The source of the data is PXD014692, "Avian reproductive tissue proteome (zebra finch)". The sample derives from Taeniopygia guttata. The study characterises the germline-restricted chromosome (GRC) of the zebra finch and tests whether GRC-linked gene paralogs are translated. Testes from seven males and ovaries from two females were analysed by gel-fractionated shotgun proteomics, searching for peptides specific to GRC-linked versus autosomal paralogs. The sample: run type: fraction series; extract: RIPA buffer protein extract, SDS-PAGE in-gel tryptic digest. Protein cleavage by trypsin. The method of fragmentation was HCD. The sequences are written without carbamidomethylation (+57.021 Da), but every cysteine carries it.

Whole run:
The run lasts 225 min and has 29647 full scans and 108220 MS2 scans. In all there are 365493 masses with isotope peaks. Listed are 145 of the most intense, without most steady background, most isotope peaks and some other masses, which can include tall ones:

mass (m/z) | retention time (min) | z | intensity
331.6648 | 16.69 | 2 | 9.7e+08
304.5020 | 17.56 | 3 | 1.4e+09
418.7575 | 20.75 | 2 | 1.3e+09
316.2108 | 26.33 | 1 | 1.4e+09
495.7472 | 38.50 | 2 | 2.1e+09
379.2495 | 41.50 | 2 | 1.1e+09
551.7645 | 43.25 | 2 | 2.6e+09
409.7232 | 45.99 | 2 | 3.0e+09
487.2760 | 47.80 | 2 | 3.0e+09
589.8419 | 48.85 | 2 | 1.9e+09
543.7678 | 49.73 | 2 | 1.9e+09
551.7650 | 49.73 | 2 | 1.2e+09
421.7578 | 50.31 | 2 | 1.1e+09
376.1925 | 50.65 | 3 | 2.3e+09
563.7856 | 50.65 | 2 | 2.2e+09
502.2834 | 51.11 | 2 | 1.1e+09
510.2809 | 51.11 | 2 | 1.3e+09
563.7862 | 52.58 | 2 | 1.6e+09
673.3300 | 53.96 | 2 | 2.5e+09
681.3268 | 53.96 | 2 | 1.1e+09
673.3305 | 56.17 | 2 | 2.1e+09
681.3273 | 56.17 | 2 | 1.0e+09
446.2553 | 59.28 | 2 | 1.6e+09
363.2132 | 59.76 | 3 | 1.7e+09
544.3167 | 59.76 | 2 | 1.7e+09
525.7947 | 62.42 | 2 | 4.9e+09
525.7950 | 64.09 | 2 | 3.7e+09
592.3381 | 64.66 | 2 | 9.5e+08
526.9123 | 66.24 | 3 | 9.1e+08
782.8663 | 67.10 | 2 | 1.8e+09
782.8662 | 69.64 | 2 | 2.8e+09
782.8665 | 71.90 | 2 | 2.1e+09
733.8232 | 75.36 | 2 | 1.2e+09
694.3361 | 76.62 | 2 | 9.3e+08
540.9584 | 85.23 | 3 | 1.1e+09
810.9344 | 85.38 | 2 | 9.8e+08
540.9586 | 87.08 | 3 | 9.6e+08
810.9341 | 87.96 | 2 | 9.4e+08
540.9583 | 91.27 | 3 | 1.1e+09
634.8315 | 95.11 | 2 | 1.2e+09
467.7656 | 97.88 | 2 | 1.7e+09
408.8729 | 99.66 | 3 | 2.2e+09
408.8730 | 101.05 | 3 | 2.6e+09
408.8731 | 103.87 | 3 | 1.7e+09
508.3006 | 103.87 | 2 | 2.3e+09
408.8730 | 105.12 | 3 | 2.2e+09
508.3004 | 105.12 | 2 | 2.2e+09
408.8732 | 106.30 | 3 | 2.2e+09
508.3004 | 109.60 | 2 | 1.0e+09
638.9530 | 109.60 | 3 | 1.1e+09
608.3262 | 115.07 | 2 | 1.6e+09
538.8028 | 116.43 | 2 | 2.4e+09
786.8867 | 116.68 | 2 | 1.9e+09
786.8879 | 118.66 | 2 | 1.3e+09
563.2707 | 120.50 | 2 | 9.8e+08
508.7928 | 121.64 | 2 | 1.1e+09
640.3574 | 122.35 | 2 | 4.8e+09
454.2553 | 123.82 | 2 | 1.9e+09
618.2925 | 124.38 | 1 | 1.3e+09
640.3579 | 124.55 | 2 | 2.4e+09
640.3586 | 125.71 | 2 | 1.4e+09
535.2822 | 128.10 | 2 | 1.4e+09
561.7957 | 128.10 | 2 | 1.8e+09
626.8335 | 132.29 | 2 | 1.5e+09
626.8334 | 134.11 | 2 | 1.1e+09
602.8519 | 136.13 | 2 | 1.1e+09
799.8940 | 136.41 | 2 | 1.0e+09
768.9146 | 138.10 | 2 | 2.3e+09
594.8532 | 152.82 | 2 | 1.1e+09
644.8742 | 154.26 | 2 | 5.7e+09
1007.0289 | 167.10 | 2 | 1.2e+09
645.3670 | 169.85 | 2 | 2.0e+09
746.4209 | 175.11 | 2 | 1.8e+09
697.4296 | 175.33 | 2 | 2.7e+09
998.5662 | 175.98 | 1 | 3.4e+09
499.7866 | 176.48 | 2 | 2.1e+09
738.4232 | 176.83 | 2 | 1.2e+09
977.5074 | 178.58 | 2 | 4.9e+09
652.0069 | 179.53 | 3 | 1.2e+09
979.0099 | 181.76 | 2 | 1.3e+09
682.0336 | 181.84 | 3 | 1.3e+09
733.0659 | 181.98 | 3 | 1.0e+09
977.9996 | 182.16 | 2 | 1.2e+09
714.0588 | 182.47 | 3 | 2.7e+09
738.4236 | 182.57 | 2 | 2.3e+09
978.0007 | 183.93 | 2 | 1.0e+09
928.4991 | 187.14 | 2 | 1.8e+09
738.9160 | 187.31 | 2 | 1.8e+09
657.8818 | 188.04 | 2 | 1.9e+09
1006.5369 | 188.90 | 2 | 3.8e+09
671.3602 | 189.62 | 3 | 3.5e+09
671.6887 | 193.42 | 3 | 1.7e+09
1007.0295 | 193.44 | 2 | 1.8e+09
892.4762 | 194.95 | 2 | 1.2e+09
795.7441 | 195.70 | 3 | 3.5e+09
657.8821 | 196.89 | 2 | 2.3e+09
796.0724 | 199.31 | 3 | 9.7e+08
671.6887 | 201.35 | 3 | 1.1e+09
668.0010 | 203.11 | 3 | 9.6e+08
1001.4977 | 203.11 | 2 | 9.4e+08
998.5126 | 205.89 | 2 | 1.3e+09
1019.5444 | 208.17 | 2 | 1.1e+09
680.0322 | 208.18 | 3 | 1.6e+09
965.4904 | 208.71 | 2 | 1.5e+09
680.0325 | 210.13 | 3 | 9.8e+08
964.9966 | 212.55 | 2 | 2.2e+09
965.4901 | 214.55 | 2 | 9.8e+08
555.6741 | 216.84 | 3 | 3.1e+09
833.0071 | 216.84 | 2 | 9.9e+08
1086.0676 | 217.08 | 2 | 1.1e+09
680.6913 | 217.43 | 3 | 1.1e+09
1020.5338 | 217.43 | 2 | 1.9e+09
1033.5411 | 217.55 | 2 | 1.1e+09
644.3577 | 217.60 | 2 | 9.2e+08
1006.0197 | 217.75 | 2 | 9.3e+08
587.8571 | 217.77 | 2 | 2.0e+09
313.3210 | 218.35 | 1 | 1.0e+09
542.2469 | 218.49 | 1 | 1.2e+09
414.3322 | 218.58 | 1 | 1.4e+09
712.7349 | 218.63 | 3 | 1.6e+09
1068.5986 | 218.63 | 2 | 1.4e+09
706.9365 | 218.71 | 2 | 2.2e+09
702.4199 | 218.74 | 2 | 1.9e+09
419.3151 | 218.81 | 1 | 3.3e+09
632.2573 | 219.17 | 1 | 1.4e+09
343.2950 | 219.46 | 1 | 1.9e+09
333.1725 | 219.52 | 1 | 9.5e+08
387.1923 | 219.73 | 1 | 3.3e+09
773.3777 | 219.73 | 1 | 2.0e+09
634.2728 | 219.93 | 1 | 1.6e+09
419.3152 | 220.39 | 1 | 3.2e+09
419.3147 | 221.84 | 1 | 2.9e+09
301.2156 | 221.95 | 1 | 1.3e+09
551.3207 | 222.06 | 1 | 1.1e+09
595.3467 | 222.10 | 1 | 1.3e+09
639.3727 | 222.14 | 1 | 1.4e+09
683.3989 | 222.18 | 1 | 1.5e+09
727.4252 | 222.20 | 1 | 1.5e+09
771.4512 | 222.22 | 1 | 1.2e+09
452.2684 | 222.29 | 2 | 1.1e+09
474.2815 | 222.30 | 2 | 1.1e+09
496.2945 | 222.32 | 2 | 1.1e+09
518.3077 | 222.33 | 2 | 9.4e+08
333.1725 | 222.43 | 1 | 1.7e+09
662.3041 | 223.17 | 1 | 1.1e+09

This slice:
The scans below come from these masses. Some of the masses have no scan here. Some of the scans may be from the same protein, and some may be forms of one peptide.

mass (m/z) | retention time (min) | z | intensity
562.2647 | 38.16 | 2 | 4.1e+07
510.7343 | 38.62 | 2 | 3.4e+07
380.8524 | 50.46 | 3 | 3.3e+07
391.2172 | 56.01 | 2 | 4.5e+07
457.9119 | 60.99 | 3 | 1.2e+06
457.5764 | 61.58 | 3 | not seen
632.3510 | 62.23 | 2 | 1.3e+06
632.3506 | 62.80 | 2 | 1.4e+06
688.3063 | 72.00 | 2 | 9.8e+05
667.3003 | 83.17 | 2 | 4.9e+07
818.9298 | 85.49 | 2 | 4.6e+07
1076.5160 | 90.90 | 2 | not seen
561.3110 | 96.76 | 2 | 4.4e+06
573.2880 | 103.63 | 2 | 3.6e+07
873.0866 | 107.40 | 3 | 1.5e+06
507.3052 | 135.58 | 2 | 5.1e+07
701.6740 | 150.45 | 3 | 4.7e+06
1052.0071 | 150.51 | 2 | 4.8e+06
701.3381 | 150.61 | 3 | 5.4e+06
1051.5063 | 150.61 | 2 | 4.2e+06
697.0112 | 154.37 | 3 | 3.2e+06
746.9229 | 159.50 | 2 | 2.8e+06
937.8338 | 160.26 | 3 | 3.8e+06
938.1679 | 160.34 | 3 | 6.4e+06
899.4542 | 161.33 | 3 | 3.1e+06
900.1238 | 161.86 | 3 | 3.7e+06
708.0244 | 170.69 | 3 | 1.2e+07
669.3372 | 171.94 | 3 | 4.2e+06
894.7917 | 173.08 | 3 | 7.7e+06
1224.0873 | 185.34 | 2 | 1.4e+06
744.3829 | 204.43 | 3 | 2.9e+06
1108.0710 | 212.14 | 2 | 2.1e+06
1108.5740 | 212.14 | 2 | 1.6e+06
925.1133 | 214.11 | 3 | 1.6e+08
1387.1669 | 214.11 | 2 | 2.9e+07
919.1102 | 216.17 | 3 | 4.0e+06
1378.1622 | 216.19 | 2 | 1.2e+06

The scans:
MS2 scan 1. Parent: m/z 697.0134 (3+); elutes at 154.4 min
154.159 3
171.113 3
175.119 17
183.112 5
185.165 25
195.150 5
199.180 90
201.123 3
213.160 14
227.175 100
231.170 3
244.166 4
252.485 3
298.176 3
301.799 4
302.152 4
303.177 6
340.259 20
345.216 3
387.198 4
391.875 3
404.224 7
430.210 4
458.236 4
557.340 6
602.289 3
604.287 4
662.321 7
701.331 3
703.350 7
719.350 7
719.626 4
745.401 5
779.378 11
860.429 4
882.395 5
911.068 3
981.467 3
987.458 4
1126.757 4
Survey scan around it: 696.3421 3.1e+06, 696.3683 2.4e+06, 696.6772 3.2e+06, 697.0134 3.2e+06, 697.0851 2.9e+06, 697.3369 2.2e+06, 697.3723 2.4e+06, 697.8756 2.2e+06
Peptide call: LGMLDPDELDKDGMPLTAR with an M+2 precursor - probable
Protein: Peroxiredoxin-6 (B5G0S1)
Annotated peaks: 175.119 y(1); 557.340 y(5); 745.401 y(7); 860.429 y(8); 779.378 y(14)^2+; 987.458 y(18)^2+; 171.113 b(2); 302.152 b(3)

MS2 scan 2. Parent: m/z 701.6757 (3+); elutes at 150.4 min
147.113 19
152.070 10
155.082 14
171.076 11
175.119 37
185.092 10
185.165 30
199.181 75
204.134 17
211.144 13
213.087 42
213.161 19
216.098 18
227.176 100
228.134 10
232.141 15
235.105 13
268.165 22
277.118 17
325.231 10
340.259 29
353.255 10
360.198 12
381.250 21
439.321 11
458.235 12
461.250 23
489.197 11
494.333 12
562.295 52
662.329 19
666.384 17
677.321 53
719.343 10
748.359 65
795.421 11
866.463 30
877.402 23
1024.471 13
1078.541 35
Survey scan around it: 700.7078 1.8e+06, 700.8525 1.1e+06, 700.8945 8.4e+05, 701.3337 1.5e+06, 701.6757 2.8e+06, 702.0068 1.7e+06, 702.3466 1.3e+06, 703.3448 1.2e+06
Peptide call: PGLLLGDEAPDFEADTTQGR with an M+1 precursor - secure
Protein: Peroxiredoxin-6 (B5G0S1)
Annotated peaks: 175.119 y(1); 232.141 y(2); 360.198 y(3); 461.250 y(4); 562.295 y(5); 677.321 y(6); 748.359 y(7); 877.402 y(8); 1024.471 y(9); 155.082 b(2); 268.165 b(3); 381.250 b(4); 494.333 b(5); 666.384 b(7); 795.421 b(8); 866.463 b(9); 1078.541 b(11); 353.255 a(4); 185.092 int(PD-CO); 199.181 int(LL-CO); 213.087 int(PD); 227.176 int(LL); 277.118 int(FE); 340.259 int(LLL); 489.197 int(PDFE)

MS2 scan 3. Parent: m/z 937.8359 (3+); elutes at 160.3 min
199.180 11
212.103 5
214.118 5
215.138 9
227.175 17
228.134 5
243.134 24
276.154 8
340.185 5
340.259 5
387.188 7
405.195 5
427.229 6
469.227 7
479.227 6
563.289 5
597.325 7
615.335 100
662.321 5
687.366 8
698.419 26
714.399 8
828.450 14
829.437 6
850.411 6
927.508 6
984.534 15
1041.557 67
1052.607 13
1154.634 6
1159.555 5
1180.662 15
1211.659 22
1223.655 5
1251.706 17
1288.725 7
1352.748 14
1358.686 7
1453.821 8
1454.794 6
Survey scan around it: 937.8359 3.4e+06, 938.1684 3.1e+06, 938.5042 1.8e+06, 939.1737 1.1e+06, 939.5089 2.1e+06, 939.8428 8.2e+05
Peptide call: IEVSLRPGTVQATTM[Oxidation]GIGGVNVPLEEK - secure
Protein: CB1 cannabinoid receptor-interacting protein 1 (CNRIP1, A0A674GVC9)
Annotated peaks: 276.154 y(2); 405.195 y(3); 615.335 y(5); 714.399 y(6); 828.450 y(7); 927.508 y(8); 984.534 y(9); 1041.557 y(10); 1154.634 y(11); 1211.659 y(12); 1358.686 y(13); 243.134 b(2); 698.419 b(6); 1052.607 b(10); 1180.662 b(11); 1251.706 b(12); 1352.748 b(13); 1453.821 b(14); 829.437 b(16)^2+; 387.188 y(3)-H2O; 597.325 y(5)-H2O; 215.138 a(2); 214.118 int(VN); 228.134 int(VQ); 340.185 int(PLE); 469.227 int(PLEE)

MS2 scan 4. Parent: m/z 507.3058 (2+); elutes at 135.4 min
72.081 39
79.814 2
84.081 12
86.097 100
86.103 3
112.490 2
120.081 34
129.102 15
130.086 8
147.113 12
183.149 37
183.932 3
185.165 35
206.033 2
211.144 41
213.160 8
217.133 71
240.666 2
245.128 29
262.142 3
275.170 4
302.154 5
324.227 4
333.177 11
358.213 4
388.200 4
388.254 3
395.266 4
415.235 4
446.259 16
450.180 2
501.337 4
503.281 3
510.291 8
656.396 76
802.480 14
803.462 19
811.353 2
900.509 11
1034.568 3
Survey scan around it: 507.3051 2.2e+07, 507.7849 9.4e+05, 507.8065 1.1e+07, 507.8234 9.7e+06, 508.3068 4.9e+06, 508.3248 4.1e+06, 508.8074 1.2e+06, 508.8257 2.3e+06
Peptide call: LPFPIIADK - secure
Protein: Peroxiredoxin-6 (B5G0S1)
Annotated peaks: 147.113 y(1); 262.142 y(2); 333.177 y(3); 446.259 y(4); 656.396 y(6); 803.462 y(7); 900.509 y(8); 211.144 b(2); 358.213 b(3); 129.102 y(1)-H2O; 130.086 y(1)-NH3; 183.149 a(2); 217.133 int(PF-CO); 245.128 int(PF); 324.227 int(PII); 395.266 int(PIIA); 510.291 int(PIIAD); 84.081 Imm-K-NH3; 86.097 Imm-L/I; 120.081 Imm-F

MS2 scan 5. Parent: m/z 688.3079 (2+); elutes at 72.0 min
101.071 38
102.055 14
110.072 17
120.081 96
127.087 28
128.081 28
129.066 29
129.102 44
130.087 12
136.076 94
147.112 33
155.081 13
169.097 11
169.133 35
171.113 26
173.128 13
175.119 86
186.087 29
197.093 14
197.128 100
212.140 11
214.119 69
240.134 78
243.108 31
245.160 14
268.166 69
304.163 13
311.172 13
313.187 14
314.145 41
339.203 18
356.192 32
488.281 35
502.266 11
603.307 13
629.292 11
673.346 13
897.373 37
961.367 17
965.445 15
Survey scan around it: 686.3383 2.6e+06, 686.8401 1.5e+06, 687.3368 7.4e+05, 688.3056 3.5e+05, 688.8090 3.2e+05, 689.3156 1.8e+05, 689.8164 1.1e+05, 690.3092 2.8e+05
Peptide call: [Delta:H(2)C(2)]-IGAFGYM[Oxidation]ECSAK - uncertain
Protein: Ras homolog family member A (RHOA, H0Z8A5), if the peptide is right
Annotated peaks: 147.112 y(1); 961.367 y(8); 197.128 b(2); 268.166 b(3); 129.102 y(1)-H2O; 130.087 y(1)-NH3; 897.373 y(8)-CH4SO; 169.133 a(2); 102.055 Imm-E; 120.081 Imm-F; 136.076 Imm-Y

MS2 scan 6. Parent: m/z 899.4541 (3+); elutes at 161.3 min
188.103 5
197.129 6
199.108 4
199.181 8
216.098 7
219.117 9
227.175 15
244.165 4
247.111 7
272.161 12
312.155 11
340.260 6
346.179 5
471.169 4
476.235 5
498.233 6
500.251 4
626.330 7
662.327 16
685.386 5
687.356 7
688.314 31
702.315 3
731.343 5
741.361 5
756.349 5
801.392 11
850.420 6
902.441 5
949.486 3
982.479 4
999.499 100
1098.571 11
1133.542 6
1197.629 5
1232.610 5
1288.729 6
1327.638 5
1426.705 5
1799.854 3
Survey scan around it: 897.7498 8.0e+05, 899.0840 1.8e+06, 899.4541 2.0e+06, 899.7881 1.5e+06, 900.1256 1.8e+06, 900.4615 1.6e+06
Peptide call: VATPVDWKPGDSVM[Oxidation]VVPTLPDEEAK - probable
Protein: Peroxiredoxin-6 (B5G0S1)
Annotated peaks: 476.235 y(4); 688.314 y(6); 801.392 y(7); 902.441 y(8); 999.499 y(9); 500.251 y(9)^2+; 1098.571 y(10); 1197.629 y(11); 1799.854 y(17); 272.161 b(3); 982.479 y(9)-NH3; 1327.638 y(12)-NH3; 1426.705 y(13)-NH3; 741.361 b(14)-H2O^2+; 244.165 a(3); 197.129 int(PV); 199.108 int(TP); 219.117 int(VM[Oxidation]-CO); 247.111 int(VM[Oxidation]); 312.155 int(PVD); 346.179 int(VM[Oxidation]V); 471.169 int(PDEE); 498.233 int(PVDW); 626.330 int(PVDWK)

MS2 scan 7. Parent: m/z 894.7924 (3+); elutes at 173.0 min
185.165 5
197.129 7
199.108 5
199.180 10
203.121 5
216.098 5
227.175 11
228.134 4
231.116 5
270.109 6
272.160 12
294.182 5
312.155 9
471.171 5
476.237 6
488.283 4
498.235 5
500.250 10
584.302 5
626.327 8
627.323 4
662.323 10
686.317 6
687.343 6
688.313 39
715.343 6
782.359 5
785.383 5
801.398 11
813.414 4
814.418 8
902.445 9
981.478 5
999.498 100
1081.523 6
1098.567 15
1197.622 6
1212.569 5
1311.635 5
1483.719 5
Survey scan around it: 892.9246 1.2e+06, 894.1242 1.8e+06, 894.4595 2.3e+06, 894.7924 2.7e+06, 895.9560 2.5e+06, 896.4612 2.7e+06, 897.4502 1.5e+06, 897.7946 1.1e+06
Peptide call: VATPVDWKPGDSVMVVPTLPDEEAK with an M+2 precursor - probable
Protein: Peroxiredoxin-6 (B5G0S1)
Annotated peaks: 476.237 y(4); 688.313 y(6); 801.398 y(7); 902.445 y(8); 999.498 y(9); 500.250 y(9)^2+; 1098.567 y(10); 272.160 b(3); 1483.719 b(14); 981.478 y(9)-H2O; 197.129 int(PV); 199.108 int(TP); 203.121 int(VM-CO); 231.116 int(VM); 270.109 int(PGD); 312.155 int(PVD); 471.171 int(PDEE); 498.235 int(PVDW); 626.327 int(PVDWK)

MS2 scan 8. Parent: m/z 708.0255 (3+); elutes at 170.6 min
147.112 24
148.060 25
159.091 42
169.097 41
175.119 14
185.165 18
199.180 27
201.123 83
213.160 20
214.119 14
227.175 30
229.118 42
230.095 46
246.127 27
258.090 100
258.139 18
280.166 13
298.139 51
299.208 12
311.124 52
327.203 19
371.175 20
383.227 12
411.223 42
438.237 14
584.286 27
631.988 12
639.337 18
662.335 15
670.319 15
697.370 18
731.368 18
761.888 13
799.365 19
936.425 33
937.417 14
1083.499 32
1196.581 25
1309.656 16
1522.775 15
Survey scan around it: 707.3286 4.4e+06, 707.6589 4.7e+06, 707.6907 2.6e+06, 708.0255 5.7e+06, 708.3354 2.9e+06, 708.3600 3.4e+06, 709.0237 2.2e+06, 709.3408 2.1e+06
Peptide call: VEPCIGGVILFHETMYQK with an M+1 precursor - secure
Protein: Fructose-bisphosphate aldolase (A0A674GW18)
Annotated peaks: 147.112 y(1); 438.237 y(3); 670.319 y(5); 799.365 y(6); 936.425 y(7); 1083.499 y(8); 1196.581 y(9); 1309.656 y(10); 1522.775 y(13); 761.888 y(13)^2+; 229.118 b(2); 201.123 a(2); 214.119 int(GGV); 327.203 int(IGGV); 371.175 int(PCI); 584.286 int(PCIGGV)

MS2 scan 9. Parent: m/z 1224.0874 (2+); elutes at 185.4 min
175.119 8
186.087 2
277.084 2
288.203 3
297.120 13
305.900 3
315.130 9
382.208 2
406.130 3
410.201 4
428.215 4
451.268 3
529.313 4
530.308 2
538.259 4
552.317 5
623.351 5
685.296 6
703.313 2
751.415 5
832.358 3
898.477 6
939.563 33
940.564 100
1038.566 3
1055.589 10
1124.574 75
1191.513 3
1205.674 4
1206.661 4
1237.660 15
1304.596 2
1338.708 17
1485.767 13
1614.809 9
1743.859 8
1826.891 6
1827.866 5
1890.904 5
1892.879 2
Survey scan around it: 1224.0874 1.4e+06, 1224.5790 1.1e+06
Peptide call: EGQLQM[Oxidation]EEFTLPEFQATYLR with an M+1 precursor - secure
Protein: Intraflagellar transport protein 25 homolog (IFT25, A0A674GEW1)
Annotated peaks: 175.119 y(1); 288.203 y(2); 451.268 y(3); 552.317 y(4); 623.351 y(5); 751.415 y(6); 898.477 y(7); 1124.574 y(9); 1237.660 y(10); 1338.708 y(11); 1485.767 y(12); 1614.809 y(13); 1743.859 y(14); 1890.904 y(15); 315.130 b(3); 428.215 b(4); 703.313 b(6); 832.358 b(7); 1826.891 y(15)-CH4SO; 297.120 b(3)-H2O; 410.201 b(4)-H2O; 538.259 b(5)-H2O; 685.296 b(6)-H2O; 1191.513 b(10)-H2O; 1304.596 b(11)-H2O; 186.087 int(GQ); 277.084 int(M[Oxidation]E); 406.130 int(M[Oxidation]EE)

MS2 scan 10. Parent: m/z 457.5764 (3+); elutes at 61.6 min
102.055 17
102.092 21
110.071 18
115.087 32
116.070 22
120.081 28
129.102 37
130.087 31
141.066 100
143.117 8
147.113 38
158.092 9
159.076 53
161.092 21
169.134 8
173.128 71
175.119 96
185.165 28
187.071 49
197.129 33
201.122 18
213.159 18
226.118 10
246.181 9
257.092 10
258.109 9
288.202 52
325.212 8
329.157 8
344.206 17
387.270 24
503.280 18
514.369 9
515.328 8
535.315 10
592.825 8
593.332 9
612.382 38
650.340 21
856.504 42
Peptide call: ADDGRPFPQVIR - secure
Protein: Fructose-bisphosphate aldolase (A0A674GW18)
Annotated peaks: 175.119 y(1); 288.202 y(2); 387.270 y(3); 515.328 y(4); 612.382 y(5); 856.504 y(7); 535.315 y(9)^2+; 592.825 y(10)^2+; 650.340 y(11)^2+; 187.071 b(2); 158.092 y(1)-NH3; 159.076 a(2); 185.165 int(VI-CO); 213.159 int(VI); 226.118 int(PQ); 329.157 int(DGR); 120.081 Imm-F; 593.332 y(10)^2+ isotope

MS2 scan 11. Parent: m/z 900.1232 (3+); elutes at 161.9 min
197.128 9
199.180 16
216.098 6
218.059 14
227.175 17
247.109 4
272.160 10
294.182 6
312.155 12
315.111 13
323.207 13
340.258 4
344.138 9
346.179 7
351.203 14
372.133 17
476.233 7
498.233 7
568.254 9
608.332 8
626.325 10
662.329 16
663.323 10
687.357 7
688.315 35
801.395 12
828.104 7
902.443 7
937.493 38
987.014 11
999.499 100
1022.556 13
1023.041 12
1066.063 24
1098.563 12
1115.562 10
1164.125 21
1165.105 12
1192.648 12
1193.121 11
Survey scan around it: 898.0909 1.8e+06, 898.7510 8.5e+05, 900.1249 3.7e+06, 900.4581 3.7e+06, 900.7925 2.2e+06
Peptide call: VATPVDWKPGDSVM[Oxidation]VVPTLPDEEAK with an M+2 precursor - uncertain; alternatively VATPVDWKP[Oxidation]GDSVMVVPTLPDEEAK with an M+2 precursor - outside chance; alternatively VATPVDW[Oxidation]KPGDSVMVVPTLPDEEAK with an M+2 precursor - outside chance
The fragments leave the site open.
Protein: Peroxiredoxin-6 (B5G0S1)
Annotated peaks (first sequence): 476.233 y(4); 688.315 y(6); 801.395 y(7); 902.443 y(8); 999.499 y(9); 1098.563 y(10); 272.160 b(3); 351.203 b(4)-H2O; 312.155 int(PVD); 346.179 int(VM[Oxidation]V); 498.233 int(PVDW); 626.325 int(PVDWK)

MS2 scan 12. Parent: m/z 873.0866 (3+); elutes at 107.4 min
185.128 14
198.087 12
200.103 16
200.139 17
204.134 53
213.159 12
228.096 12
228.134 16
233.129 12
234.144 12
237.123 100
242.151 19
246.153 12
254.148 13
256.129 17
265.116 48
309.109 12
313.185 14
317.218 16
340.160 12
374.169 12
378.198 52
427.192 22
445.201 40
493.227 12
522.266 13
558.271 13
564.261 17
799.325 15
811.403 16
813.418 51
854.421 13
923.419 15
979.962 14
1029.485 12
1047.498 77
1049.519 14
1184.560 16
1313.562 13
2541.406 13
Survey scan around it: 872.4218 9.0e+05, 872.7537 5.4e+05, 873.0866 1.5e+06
Peptide call: SSAGAALVLATSSDAEHPAESVADGSSK with an M+2 precursor - probable
Protein: Intraflagellar transport protein 25 homolog (IFT25, A0A674GEW1)
Annotated peaks: 234.144 y(2); 378.198 y(4); 493.227 y(5); 564.261 y(6); 1047.498 y(11); 1184.560 y(12); 923.419 y(19)^2+; 979.962 y(20)^2+; 1029.485 y(21)^2+; 374.169 b(5); 445.201 b(6); 228.096 b(3)-H2O; 427.192 b(6)-H2O; 200.103 int(AGA); 313.185 int(GAAL)

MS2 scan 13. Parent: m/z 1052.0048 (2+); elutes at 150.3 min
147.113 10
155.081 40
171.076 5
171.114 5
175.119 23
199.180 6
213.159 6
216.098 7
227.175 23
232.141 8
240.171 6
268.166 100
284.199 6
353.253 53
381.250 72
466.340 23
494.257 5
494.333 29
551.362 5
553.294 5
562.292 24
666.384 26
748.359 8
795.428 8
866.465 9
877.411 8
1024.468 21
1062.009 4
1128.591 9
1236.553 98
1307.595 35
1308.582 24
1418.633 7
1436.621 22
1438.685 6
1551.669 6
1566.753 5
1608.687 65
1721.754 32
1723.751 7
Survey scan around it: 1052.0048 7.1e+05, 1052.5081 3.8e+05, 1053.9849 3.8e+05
Peptide call: PGLLLGDEAPDFEADTTQGR with an M+1 precursor - secure
Protein: Peroxiredoxin-6 (B5G0S1)
Annotated peaks: 175.119 y(1); 232.141 y(2); 562.292 y(5); 748.359 y(7); 877.411 y(8); 1024.468 y(9); 1236.553 y(11); 1307.595 y(12); 1436.621 y(13); 1551.669 y(14); 1608.687 y(15); 1721.754 y(16); 155.081 b(2); 268.166 b(3); 381.250 b(4); 494.333 b(5); 551.362 b(6); 666.384 b(7); 795.428 b(8); 866.465 b(9); 1418.633 y(13)-H2O; 240.171 a(3); 353.253 a(4); 466.340 a(5); 171.114 int(GL); 199.180 int(LL-CO); 227.175 int(LL); 284.199 int(GLL)

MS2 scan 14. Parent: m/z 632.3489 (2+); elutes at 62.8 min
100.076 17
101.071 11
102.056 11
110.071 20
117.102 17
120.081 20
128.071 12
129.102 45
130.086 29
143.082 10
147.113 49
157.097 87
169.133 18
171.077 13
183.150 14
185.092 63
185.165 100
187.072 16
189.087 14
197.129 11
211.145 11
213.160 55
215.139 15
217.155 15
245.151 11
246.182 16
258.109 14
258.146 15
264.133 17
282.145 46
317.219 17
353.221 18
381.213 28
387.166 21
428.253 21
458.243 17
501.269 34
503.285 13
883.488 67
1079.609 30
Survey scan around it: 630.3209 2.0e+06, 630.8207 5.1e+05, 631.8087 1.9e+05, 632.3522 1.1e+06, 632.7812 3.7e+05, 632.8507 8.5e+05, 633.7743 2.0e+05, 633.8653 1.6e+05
Peptide call: SPPVPALTPEQK - probable
Protein: Fructose-bisphosphate aldolase (A0A674GW18)
Annotated peaks: 147.113 y(1); 501.269 y(4); 883.488 y(8); 1079.609 y(10); 185.092 b(2); 282.145 b(3); 381.213 b(4); 129.102 y(1)-H2O; 130.086 y(1)-NH3; 258.146 y(2)-NH3; 264.133 b(3)-H2O; 157.097 a(2); 169.133 int(PV-CO); 197.129 int(PV); 215.139 int(LT); 258.109 int(EQ); 101.071 Imm-Q; 102.056 Imm-E

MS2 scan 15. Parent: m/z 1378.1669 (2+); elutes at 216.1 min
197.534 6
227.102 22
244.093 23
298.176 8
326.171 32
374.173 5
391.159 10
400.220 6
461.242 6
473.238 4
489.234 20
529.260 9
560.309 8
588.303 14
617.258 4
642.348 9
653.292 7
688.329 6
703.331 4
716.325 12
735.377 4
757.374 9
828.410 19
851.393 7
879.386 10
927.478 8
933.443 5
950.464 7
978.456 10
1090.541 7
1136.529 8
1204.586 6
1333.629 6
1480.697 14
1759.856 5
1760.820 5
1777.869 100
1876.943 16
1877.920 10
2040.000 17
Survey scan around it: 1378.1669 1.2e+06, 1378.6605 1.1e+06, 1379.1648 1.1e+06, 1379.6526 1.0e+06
Peptide call: DQFPEVYVPTVFENYVADIEVD[Dehydrated]GK - probable
Protein: Ras homolog family member A (RHOA, H0Z8A5)
Annotated peaks: 400.220 y(4); 529.260 y(5); 642.348 y(6); 757.374 y(7); 828.410 y(8); 927.478 y(9); 1090.541 y(10); 1204.586 y(11); 1333.629 y(12); 1480.697 y(13); 1777.869 y(16); 1876.943 y(17); 2040.000 y(18); 244.093 b(2); 391.159 b(3); 617.258 b(5); 716.325 b(6); 879.386 b(7); 978.456 b(8); 1759.856 y(16)-H2O; 688.329 a(6); 851.393 a(7); 950.464 a(8); 227.102 int(PE); 298.176 int(VPT); 326.171 int(PEV); 374.173 int(FPE); 461.242 int(YVPT); 473.238 int(FPEV); 489.234 int(PEVY); 588.303 int(PEVYV)

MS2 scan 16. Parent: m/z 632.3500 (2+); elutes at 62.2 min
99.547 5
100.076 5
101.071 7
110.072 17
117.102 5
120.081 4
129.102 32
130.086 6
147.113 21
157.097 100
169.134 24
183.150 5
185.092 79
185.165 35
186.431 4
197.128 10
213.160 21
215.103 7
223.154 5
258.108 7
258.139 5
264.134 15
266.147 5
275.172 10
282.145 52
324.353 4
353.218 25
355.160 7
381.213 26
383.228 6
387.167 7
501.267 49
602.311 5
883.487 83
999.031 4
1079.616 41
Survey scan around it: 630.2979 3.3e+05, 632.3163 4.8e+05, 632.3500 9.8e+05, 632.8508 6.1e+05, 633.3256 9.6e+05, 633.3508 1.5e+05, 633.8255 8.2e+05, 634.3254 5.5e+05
Same precursor as scan 14. Recurring here: that scan's b(2), b(3), b(4), y(1), y(4), y(8) and y(10).
Peptide call: SPPVPALTPEQK - secure
Protein: Fructose-bisphosphate aldolase (A0A674GW18)
Annotated peaks: 147.113 y(1); 275.172 y(2); 501.267 y(4); 602.311 y(5); 883.487 y(8); 1079.616 y(10); 185.092 b(2); 282.145 b(3); 381.213 b(4); 129.102 y(1)-H2O; 130.086 y(1)-NH3; 264.134 b(3)-H2O; 157.097 a(2); 353.218 a(4); 169.134 int(PV-CO); 197.128 int(PV); 258.108 int(EQ); 355.160 int(PEQ); 383.228 int(PALT); 101.071 Imm-Q

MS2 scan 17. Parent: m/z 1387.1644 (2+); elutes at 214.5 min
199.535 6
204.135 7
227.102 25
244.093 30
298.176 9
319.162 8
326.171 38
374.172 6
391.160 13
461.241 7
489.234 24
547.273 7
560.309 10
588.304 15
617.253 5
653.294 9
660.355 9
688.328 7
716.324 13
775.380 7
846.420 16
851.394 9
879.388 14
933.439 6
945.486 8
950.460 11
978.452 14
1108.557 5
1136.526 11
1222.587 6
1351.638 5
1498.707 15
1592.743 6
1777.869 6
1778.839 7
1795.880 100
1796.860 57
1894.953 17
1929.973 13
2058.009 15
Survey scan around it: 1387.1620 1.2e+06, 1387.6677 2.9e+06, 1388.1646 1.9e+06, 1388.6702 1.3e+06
Against scan 15, the neutral mass is about 17.99 Da heavier. Recurring here: scan 15's b(2), b(3), b(5), b(6), b(7) and b(8). Moved by the same mass: that scan's y(6) to 660.355, y(7) to 775.380, y(8) to 846.420, y(9) to 945.486, y(10) to 1108.557.
Peptide call: DQFPEVYVPTVFENYVADIEVDGK - secure
Protein: Ras homolog family member A (RHOA, H0Z8A5)
Annotated peaks: 204.135 y(2); 319.162 y(3); 547.273 y(5); 660.355 y(6); 775.380 y(7); 846.420 y(8); 945.486 y(9); 1108.557 y(10); 1222.587 y(11); 1351.638 y(12); 1498.707 y(13); 1795.880 y(16); 1894.953 y(17); 2058.009 y(18); 244.093 b(2); 391.160 b(3); 617.253 b(5); 716.324 b(6); 879.388 b(7); 978.452 b(8); 1777.869 y(16)-H2O; 1778.839 y(16)-NH3; 688.328 a(6); 851.394 a(7); 950.460 a(8); 227.102 int(PE); 298.176 int(VPT); 326.171 int(PEV); 374.172 int(FPE); 461.241 int(YVPT); 489.234 int(PEVY); 588.304 int(PEVYV)

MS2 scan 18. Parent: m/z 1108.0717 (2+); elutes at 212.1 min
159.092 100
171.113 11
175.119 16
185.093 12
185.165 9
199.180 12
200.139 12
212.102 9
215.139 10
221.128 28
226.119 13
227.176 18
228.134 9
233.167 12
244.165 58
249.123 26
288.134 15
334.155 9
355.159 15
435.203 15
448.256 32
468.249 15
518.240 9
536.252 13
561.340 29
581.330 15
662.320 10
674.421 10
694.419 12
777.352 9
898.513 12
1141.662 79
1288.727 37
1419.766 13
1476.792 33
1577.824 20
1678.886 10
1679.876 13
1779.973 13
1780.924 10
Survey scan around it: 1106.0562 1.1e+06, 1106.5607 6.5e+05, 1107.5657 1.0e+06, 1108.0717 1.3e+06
Peptide call: TFWTTTGMFPQELIIGFPK with an M+1 precursor - secure
Protein: Intraflagellar transport protein 25 homolog (IFT25, A0A674GEW1)
Annotated peaks: 244.165 y(2); 448.256 y(4); 561.340 y(5); 674.421 y(6); 1141.662 y(10); 1288.727 y(11); 1419.766 y(12); 1476.792 y(13); 1678.886 y(15); 249.123 b(2); 435.203 b(3); 536.252 b(4); 518.240 b(4)-H2O; 777.352 b(7)-H2O; 221.128 a(2); 171.113 int(IG); 199.180 int(LI-CO); 226.119 int(PQ); 227.176 int(LI); 288.134 int(WT); 334.155 int(FW); 355.159 int(PQE); 468.249 int(PQEL); 581.330 int(PQELI); 159.092 Imm-W; 1679.876 y(15) isotope

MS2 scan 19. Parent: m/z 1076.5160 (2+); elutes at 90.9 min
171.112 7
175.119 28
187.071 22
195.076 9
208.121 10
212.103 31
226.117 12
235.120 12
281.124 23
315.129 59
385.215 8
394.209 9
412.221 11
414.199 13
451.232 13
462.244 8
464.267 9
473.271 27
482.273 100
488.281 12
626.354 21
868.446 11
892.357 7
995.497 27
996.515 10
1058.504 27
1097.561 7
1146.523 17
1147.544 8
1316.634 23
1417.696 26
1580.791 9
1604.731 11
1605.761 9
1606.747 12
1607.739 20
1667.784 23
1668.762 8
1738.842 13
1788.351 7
Peptide call: DAQVASYTGIYDTEGVPHTK - secure
Protein: CB1 cannabinoid receptor-interacting protein 1 (CNRIP1, A0A674GVC9)
Annotated peaks: 385.215 y(3); 482.273 y(4); 868.446 y(8); 1146.523 y(10); 1316.634 y(12); 1417.696 y(13); 1667.784 y(15); 1738.842 y(16); 187.071 b(2); 315.129 b(3); 414.199 b(4); 464.267 y(4)-H2O; 171.112 int(VA); 235.120 int(PH)

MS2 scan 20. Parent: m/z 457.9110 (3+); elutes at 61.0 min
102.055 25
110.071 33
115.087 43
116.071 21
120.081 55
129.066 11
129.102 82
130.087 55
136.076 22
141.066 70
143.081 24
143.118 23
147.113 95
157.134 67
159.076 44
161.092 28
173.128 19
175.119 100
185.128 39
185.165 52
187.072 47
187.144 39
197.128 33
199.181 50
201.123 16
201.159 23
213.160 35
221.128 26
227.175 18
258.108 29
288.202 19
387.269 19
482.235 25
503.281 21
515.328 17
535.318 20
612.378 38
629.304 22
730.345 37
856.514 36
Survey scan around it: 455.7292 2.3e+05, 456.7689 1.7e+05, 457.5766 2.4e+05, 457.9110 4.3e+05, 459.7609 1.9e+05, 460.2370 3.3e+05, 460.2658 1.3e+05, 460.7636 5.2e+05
Peptide call: ADDGRPFPQVIR with an M+1 precursor - secure
Protein: Fructose-bisphosphate aldolase (A0A674GW18)
Annotated peaks: 175.119 y(1); 288.202 y(2); 387.269 y(3); 515.328 y(4); 612.378 y(5); 856.514 y(7); 535.318 y(9)^2+; 187.072 b(2); 159.076 a(2); 120.081 Imm-F

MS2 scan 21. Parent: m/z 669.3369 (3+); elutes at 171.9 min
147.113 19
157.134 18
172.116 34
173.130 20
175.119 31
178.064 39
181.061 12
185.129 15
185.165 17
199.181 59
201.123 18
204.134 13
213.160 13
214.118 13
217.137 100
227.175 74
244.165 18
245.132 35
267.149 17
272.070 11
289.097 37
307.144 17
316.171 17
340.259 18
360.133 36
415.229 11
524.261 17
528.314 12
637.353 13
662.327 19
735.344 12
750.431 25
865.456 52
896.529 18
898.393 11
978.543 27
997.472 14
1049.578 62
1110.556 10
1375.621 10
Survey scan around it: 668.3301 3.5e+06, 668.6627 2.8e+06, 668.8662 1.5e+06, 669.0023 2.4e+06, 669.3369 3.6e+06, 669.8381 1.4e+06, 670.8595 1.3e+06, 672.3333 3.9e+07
Peptide call: MIALSIDSVQDHLSWCK with an M+3 precursor - outside chance
Protein: Peroxiredoxin-6 (B5G0S1), if the peptide is right
Annotated peaks: 147.113 y(1); 307.144 y(2); 245.132 b(2); 316.171 b(3); 735.344 y(12)-H2O^2+; 217.137 a(2); 662.327 p-H2O^3+; 524.261 int(HLSW)

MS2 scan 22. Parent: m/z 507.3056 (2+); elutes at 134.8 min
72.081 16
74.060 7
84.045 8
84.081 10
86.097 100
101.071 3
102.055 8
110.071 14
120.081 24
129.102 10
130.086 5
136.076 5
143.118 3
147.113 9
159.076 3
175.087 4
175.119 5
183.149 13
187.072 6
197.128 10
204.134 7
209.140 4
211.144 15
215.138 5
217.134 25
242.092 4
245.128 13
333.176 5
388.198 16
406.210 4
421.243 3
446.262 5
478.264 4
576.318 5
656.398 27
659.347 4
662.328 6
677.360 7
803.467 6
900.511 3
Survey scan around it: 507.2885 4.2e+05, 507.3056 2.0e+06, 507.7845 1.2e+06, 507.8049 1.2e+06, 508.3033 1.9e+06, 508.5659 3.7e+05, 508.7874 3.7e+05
The same precursor as scan 4. Recurring here: scan 4's b(2), y(1), y(3), y(4), y(6), y(7) and y(8).
Peptide call: LPFPIIADK - secure
Protein: Peroxiredoxin-6 (B5G0S1)
Annotated peaks: 147.113 y(1); 333.176 y(3); 446.262 y(4); 656.398 y(6); 803.467 y(7); 900.511 y(8); 211.144 b(2); 129.102 y(1)-H2O; 130.086 y(1)-NH3; 183.149 a(2); 159.076 int(AD-CO); 187.072 int(AD); 217.134 int(PF-CO); 245.128 int(PF); 84.081 Imm-K-NH3; 86.097 Imm-L/I; 120.081 Imm-F

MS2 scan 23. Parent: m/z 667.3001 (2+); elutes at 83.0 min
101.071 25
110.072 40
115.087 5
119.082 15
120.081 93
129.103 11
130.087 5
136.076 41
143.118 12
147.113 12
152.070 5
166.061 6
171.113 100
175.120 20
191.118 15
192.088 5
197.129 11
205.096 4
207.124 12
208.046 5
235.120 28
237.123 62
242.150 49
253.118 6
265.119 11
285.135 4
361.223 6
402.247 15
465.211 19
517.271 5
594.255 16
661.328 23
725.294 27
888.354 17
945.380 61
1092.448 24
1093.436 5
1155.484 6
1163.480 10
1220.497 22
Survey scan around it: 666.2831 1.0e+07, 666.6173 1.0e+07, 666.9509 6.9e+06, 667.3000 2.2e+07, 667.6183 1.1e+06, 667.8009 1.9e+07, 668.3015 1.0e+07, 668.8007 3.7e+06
Peptide call: IGAFGYMECSAK - secure
Protein: Ras homolog family member A (RHOA, H0Z8A5)
Annotated peaks: 147.113 y(1); 465.211 y(4); 594.255 y(5); 725.294 y(6); 888.354 y(7); 945.380 y(8); 1092.448 y(9); 1163.480 y(10); 1220.497 y(11); 171.113 b(2); 242.150 b(3); 129.103 y(1)-H2O; 130.087 y(1)-NH3; 143.118 a(2); 205.096 int(FG); 120.081 Imm-F; 136.076 Imm-Y

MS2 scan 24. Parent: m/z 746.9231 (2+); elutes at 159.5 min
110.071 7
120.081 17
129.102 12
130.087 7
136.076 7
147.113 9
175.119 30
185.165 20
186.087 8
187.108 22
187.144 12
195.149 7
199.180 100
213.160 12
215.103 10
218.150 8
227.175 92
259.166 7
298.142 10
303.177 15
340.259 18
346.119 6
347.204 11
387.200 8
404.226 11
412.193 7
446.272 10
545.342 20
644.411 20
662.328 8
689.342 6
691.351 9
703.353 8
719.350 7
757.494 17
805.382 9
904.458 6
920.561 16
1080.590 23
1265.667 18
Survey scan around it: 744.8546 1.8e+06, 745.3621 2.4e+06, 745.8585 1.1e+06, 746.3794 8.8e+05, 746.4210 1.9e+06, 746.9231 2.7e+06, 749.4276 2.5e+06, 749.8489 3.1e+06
Peptide call: VAIQCYLVRTLR with an M+1 precursor - favoured; alternatively VAIQ[Deamidated]CYLVRTLR - outside chance
A deamidated peptide is hard to tell from a heavier isotope of the unmodified one.
Protein: Intraflagellar transport protein 25 homolog (IFT25, A0A674GEW1)
Annotated peaks (first sequence): 175.119 y(1); 545.342 y(4); 644.411 y(5); 757.494 y(6); 920.561 y(7); 1080.590 y(8); 136.076 Imm-Y

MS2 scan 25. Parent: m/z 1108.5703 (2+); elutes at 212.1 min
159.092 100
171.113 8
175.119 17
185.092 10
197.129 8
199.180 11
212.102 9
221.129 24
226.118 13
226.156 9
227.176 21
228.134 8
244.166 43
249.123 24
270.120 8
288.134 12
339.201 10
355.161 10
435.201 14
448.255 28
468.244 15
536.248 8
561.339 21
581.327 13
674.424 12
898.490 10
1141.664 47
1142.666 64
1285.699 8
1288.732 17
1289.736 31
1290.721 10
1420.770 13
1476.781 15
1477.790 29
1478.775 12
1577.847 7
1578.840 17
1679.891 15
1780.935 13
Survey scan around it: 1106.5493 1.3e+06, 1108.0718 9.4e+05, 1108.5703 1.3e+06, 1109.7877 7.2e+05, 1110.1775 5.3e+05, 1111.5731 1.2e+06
Peptide call: TFWTTTGMFPQELIIGFPK with an M+2 precursor - secure
Protein: Intraflagellar transport protein 25 homolog (IFT25, A0A674GEW1)
Annotated peaks: 244.166 y(2); 448.255 y(4); 561.339 y(5); 674.424 y(6); 1141.664 y(10); 1288.732 y(11); 1476.781 y(13); 1577.847 y(14); 249.123 b(2); 435.201 b(3); 536.248 b(4); 226.156 y(2)-H2O; 221.129 a(2); 171.113 int(IG); 199.180 int(LI-CO); 226.118 int(PQ); 227.176 int(LI); 288.134 int(WT); 355.161 int(PQE); 468.244 int(PQEL); 581.327 int(PQELI); 159.092 Imm-W; 1142.666 y(10) isotope; 1289.736 y(11) isotope; 1477.790 y(13) isotope; 1578.840 y(14) isotope

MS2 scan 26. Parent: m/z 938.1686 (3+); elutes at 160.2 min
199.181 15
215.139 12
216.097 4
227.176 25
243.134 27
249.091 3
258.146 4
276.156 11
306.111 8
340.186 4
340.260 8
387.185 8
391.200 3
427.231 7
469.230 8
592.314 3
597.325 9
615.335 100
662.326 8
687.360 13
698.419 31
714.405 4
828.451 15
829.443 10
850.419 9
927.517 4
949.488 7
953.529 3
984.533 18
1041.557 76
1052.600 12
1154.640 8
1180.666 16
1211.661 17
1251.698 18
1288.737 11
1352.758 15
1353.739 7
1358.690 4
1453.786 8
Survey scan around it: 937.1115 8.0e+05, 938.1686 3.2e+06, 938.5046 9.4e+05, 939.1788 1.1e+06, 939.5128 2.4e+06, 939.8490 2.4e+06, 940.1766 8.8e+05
Peptide call: IEVSLRPGTVQATTM[Oxidation]GIGGVNVPLEEK with an M+1 precursor - secure
Protein: CB1 cannabinoid receptor-interacting protein 1 (CNRIP1, A0A674GVC9)
Annotated peaks: 276.156 y(2); 615.335 y(5); 714.405 y(6); 828.451 y(7); 927.517 y(8); 984.533 y(9); 1041.557 y(10); 1154.640 y(11); 1211.661 y(12); 1358.690 y(13); 243.134 b(2); 698.419 b(6); 953.529 b(9); 1052.600 b(10); 1180.666 b(11); 1251.698 b(12); 1352.758 b(13); 1453.786 b(14); 829.443 b(16)^2+; 258.146 y(2)-H2O; 387.185 y(3)-H2O; 597.325 y(5)-H2O; 215.139 a(2); 249.091 int(TM[Oxidation]); 306.111 int(TM[Oxidation]G); 340.186 int(PLE); 469.230 int(PLEE)

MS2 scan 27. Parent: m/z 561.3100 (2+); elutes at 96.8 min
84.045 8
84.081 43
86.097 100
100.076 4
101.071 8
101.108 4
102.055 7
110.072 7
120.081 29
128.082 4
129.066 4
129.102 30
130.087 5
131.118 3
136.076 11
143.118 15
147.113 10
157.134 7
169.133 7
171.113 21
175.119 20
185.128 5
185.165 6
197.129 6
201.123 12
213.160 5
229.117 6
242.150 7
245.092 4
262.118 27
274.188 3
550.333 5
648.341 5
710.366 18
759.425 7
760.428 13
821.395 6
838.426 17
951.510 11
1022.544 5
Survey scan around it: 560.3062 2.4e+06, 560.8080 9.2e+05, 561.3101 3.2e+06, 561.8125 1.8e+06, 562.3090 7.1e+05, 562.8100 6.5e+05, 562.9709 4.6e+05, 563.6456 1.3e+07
Peptide call: VAIQCYLVR - secure
Protein: Intraflagellar transport protein 25 homolog (IFT25, A0A674GEW1)
Annotated peaks: 175.119 y(1); 274.188 y(2); 550.333 y(4); 710.366 y(5); 838.426 y(6); 951.510 y(7); 1022.544 y(8); 171.113 b(2); 821.395 y(6)-NH3; 143.118 a(2); 157.134 int(AI-CO); 185.128 int(AI); 185.165 int(LV-CO); 213.160 int(LV); 242.150 int(IQ); 84.045 Imm-Q-NH3; 86.097 Imm-L/I; 101.071 Imm-Q; 136.076 Imm-Y

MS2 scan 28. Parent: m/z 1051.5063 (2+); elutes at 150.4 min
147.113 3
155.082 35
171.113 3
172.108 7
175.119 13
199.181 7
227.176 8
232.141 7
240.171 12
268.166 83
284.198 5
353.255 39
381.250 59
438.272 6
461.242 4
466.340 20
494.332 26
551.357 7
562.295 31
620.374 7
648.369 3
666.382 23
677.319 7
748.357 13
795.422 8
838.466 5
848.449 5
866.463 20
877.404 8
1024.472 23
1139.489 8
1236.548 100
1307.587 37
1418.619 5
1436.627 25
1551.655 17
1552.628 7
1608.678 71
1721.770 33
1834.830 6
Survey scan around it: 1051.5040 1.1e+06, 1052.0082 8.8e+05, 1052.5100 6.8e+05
Peptide call: PGLLLGDEAPDFEADTTQGR - secure
Protein: Peroxiredoxin-6 (B5G0S1)
Annotated peaks: 175.119 y(1); 232.141 y(2); 461.242 y(4); 562.295 y(5); 677.319 y(6); 748.357 y(7); 877.404 y(8); 1024.472 y(9); 1139.489 y(10); 1236.548 y(11); 1307.587 y(12); 1436.627 y(13); 1551.655 y(14); 1608.678 y(15); 1721.770 y(16); 1834.830 y(17); 155.082 b(2); 268.166 b(3); 381.250 b(4); 494.332 b(5); 551.357 b(6); 666.382 b(7); 795.422 b(8); 866.463 b(9); 1418.619 y(13)-H2O; 648.369 b(7)-H2O; 848.449 b(9)-H2O; 240.171 a(3); 353.255 a(4); 466.340 a(5); 838.466 a(9); 171.113 int(GL); 199.181 int(LL-CO); 227.176 int(LL); 284.198 int(GLL)

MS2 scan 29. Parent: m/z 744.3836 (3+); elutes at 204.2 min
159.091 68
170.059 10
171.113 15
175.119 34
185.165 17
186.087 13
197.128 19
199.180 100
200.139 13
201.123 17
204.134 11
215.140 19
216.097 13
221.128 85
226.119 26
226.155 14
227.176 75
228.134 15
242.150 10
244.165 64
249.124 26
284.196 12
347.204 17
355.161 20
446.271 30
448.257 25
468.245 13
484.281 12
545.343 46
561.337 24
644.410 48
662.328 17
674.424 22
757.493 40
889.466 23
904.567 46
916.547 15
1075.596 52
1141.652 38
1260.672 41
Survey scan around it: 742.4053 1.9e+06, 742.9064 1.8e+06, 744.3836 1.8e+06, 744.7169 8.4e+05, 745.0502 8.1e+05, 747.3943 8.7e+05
Peptide call: TFWTTTGM[Oxidation]FPQELIIGFPK with an M+1 precursor - favoured; alternatively TFW[Oxidation]TTTGMFPQELIIGFPK with an M+1 precursor - outside chance
The fragments leave the site open.
Protein: Intraflagellar transport protein 25 homolog (IFT25, A0A674GEW1)
Annotated peaks (first sequence): 244.165 y(2); 448.257 y(4); 561.337 y(5); 674.424 y(6); 916.547 y(8); 1141.652 y(10); 249.124 b(2); 226.155 y(2)-H2O; 889.466 y(16)-H2O^2+; 221.128 a(2); 284.196 int(IIG); 355.161 int(PQE); 468.245 int(PQEL); 159.091 Imm-W

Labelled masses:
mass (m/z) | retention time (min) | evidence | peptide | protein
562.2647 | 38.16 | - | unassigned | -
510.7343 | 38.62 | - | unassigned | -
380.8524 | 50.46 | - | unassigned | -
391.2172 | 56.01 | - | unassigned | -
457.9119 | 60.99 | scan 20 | ADDGRPFPQVIR with an M+1 precursor | Fructose-bisphosphate aldolase (A0A674GW18)
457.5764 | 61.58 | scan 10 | ADDGRPFPQVIR | Fructose-bisphosphate aldolase (A0A674GW18)
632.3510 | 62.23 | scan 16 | SPPVPALTPEQK | Fructose-bisphosphate aldolase (A0A674GW18)
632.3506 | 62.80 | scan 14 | SPPVPALTPEQK | Fructose-bisphosphate aldolase (A0A674GW18)
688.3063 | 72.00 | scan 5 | [Delta:H(2)C(2)]-IGAFGYM[Oxidation]ECSAK (only a guess) | RHOA, if the peptide is right
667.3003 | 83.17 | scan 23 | IGAFGYMECSAK | RHOA
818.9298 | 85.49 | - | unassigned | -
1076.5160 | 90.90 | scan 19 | DAQVASYTGIYDTEGVPHTK | CNRIP1
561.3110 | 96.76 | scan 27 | VAIQCYLVR | IFT25
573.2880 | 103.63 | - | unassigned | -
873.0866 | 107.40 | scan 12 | SSAGAALVLATSSDAEHPAESVADGSSK with an M+2 precursor | IFT25
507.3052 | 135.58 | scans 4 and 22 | LPFPIIADK | Peroxiredoxin-6 (B5G0S1)
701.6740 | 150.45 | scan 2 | PGLLLGDEAPDFEADTTQGR with an M+1 precursor | Peroxiredoxin-6 (B5G0S1)
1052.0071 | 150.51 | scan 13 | PGLLLGDEAPDFEADTTQGR with an M+1 precursor | Peroxiredoxin-6 (B5G0S1)
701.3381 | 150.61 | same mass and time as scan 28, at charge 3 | PGLLLGDEAPDFEADTTQGR | Peroxiredoxin-6 (B5G0S1)
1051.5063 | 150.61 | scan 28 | PGLLLGDEAPDFEADTTQGR | Peroxiredoxin-6 (B5G0S1)
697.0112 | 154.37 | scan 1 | LGMLDPDELDKDGMPLTAR with an M+2 precursor | Peroxiredoxin-6 (B5G0S1)
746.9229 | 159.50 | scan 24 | VAIQCYLVRTLR with an M+1 precursor (uncertain) | IFT25
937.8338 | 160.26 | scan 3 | IEVSLRPGTVQATTM[Oxidation]GIGGVNVPLEEK | CNRIP1
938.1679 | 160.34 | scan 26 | IEVSLRPGTVQATTM[Oxidation]GIGGVNVPLEEK with an M+1 precursor | CNRIP1
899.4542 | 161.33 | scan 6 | VATPVDWKPGDSVM[Oxidation]VVPTLPDEEAK | Peroxiredoxin-6 (B5G0S1)
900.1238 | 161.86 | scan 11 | VATPVDWKPGDSVM[Oxidation]VVPTLPDEEAK with an M+2 precursor (site uncertain) | Peroxiredoxin-6 (B5G0S1)
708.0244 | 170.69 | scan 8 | VEPCIGGVILFHETMYQK with an M+1 precursor | Fructose-bisphosphate aldolase (A0A674GW18)
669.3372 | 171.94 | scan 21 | MIALSIDSVQDHLSWCK with an M+3 precursor (only a guess) | Peroxiredoxin-6 (B5G0S1), if the peptide is right
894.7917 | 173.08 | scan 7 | VATPVDWKPGDSVMVVPTLPDEEAK with an M+2 precursor | Peroxiredoxin-6 (B5G0S1)
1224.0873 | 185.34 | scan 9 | EGQLQM[Oxidation]EEFTLPEFQATYLR with an M+1 precursor | IFT25
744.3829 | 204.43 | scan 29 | TFWTTTGM[Oxidation]FPQELIIGFPK with an M+1 precursor (site uncertain) | IFT25
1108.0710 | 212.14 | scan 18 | TFWTTTGMFPQELIIGFPK with an M+1 precursor | IFT25
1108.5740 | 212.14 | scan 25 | TFWTTTGMFPQELIIGFPK with an M+2 precursor | IFT25
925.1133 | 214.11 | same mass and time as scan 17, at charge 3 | DQFPEVYVPTVFENYVADIEVDGK | RHOA
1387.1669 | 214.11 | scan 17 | DQFPEVYVPTVFENYVADIEVDGK | RHOA
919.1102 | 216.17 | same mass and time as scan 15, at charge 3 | DQFPEVYVPTVFENYVADIEVD[Dehydrated]GK | RHOA
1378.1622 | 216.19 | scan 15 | DQFPEVYVPTVFENYVADIEVD[Dehydrated]GK | RHOA

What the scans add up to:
- Scans 1, 2, 4, 6, 7, 11, 13, 22 and 28: 4 peptides of Peroxiredoxin-6 (B5G0S1). These scans cover residues 2-21, 97-105, 113-131 and 174-198 of its 224 residues. Scan 21 may belong here too.
- Scans 3, 19 and 26: 2 peptides of CB1 cannabinoid receptor-interacting protein 1 (CNRIP1, A0A674GVC9). These scans cover residues 48-74 and 77-96 of its 162 residues.
- Scans 8, 10, 14, 16 and 20: 3 peptides of Fructose-bisphosphate aldolase (A0A674GW18). These scans cover residues 2-13 and 70-99 of its 1006 residues.
- Scans 9, 12, 18, 24, 25, 27 and 29: 5 peptides of Intraflagellar transport protein 25 homolog (IFT25, A0A674GEW1). These scans cover residues 9-55, 62-73 and 97-116 of its 141 residues.
- Scans 15, 17 and 23: 2 peptides of Ras homolog family member A (RHOA, H0Z8A5). These scans cover residues 28-51 and 151-162 of its 193 residues. Scan 5 may belong here too.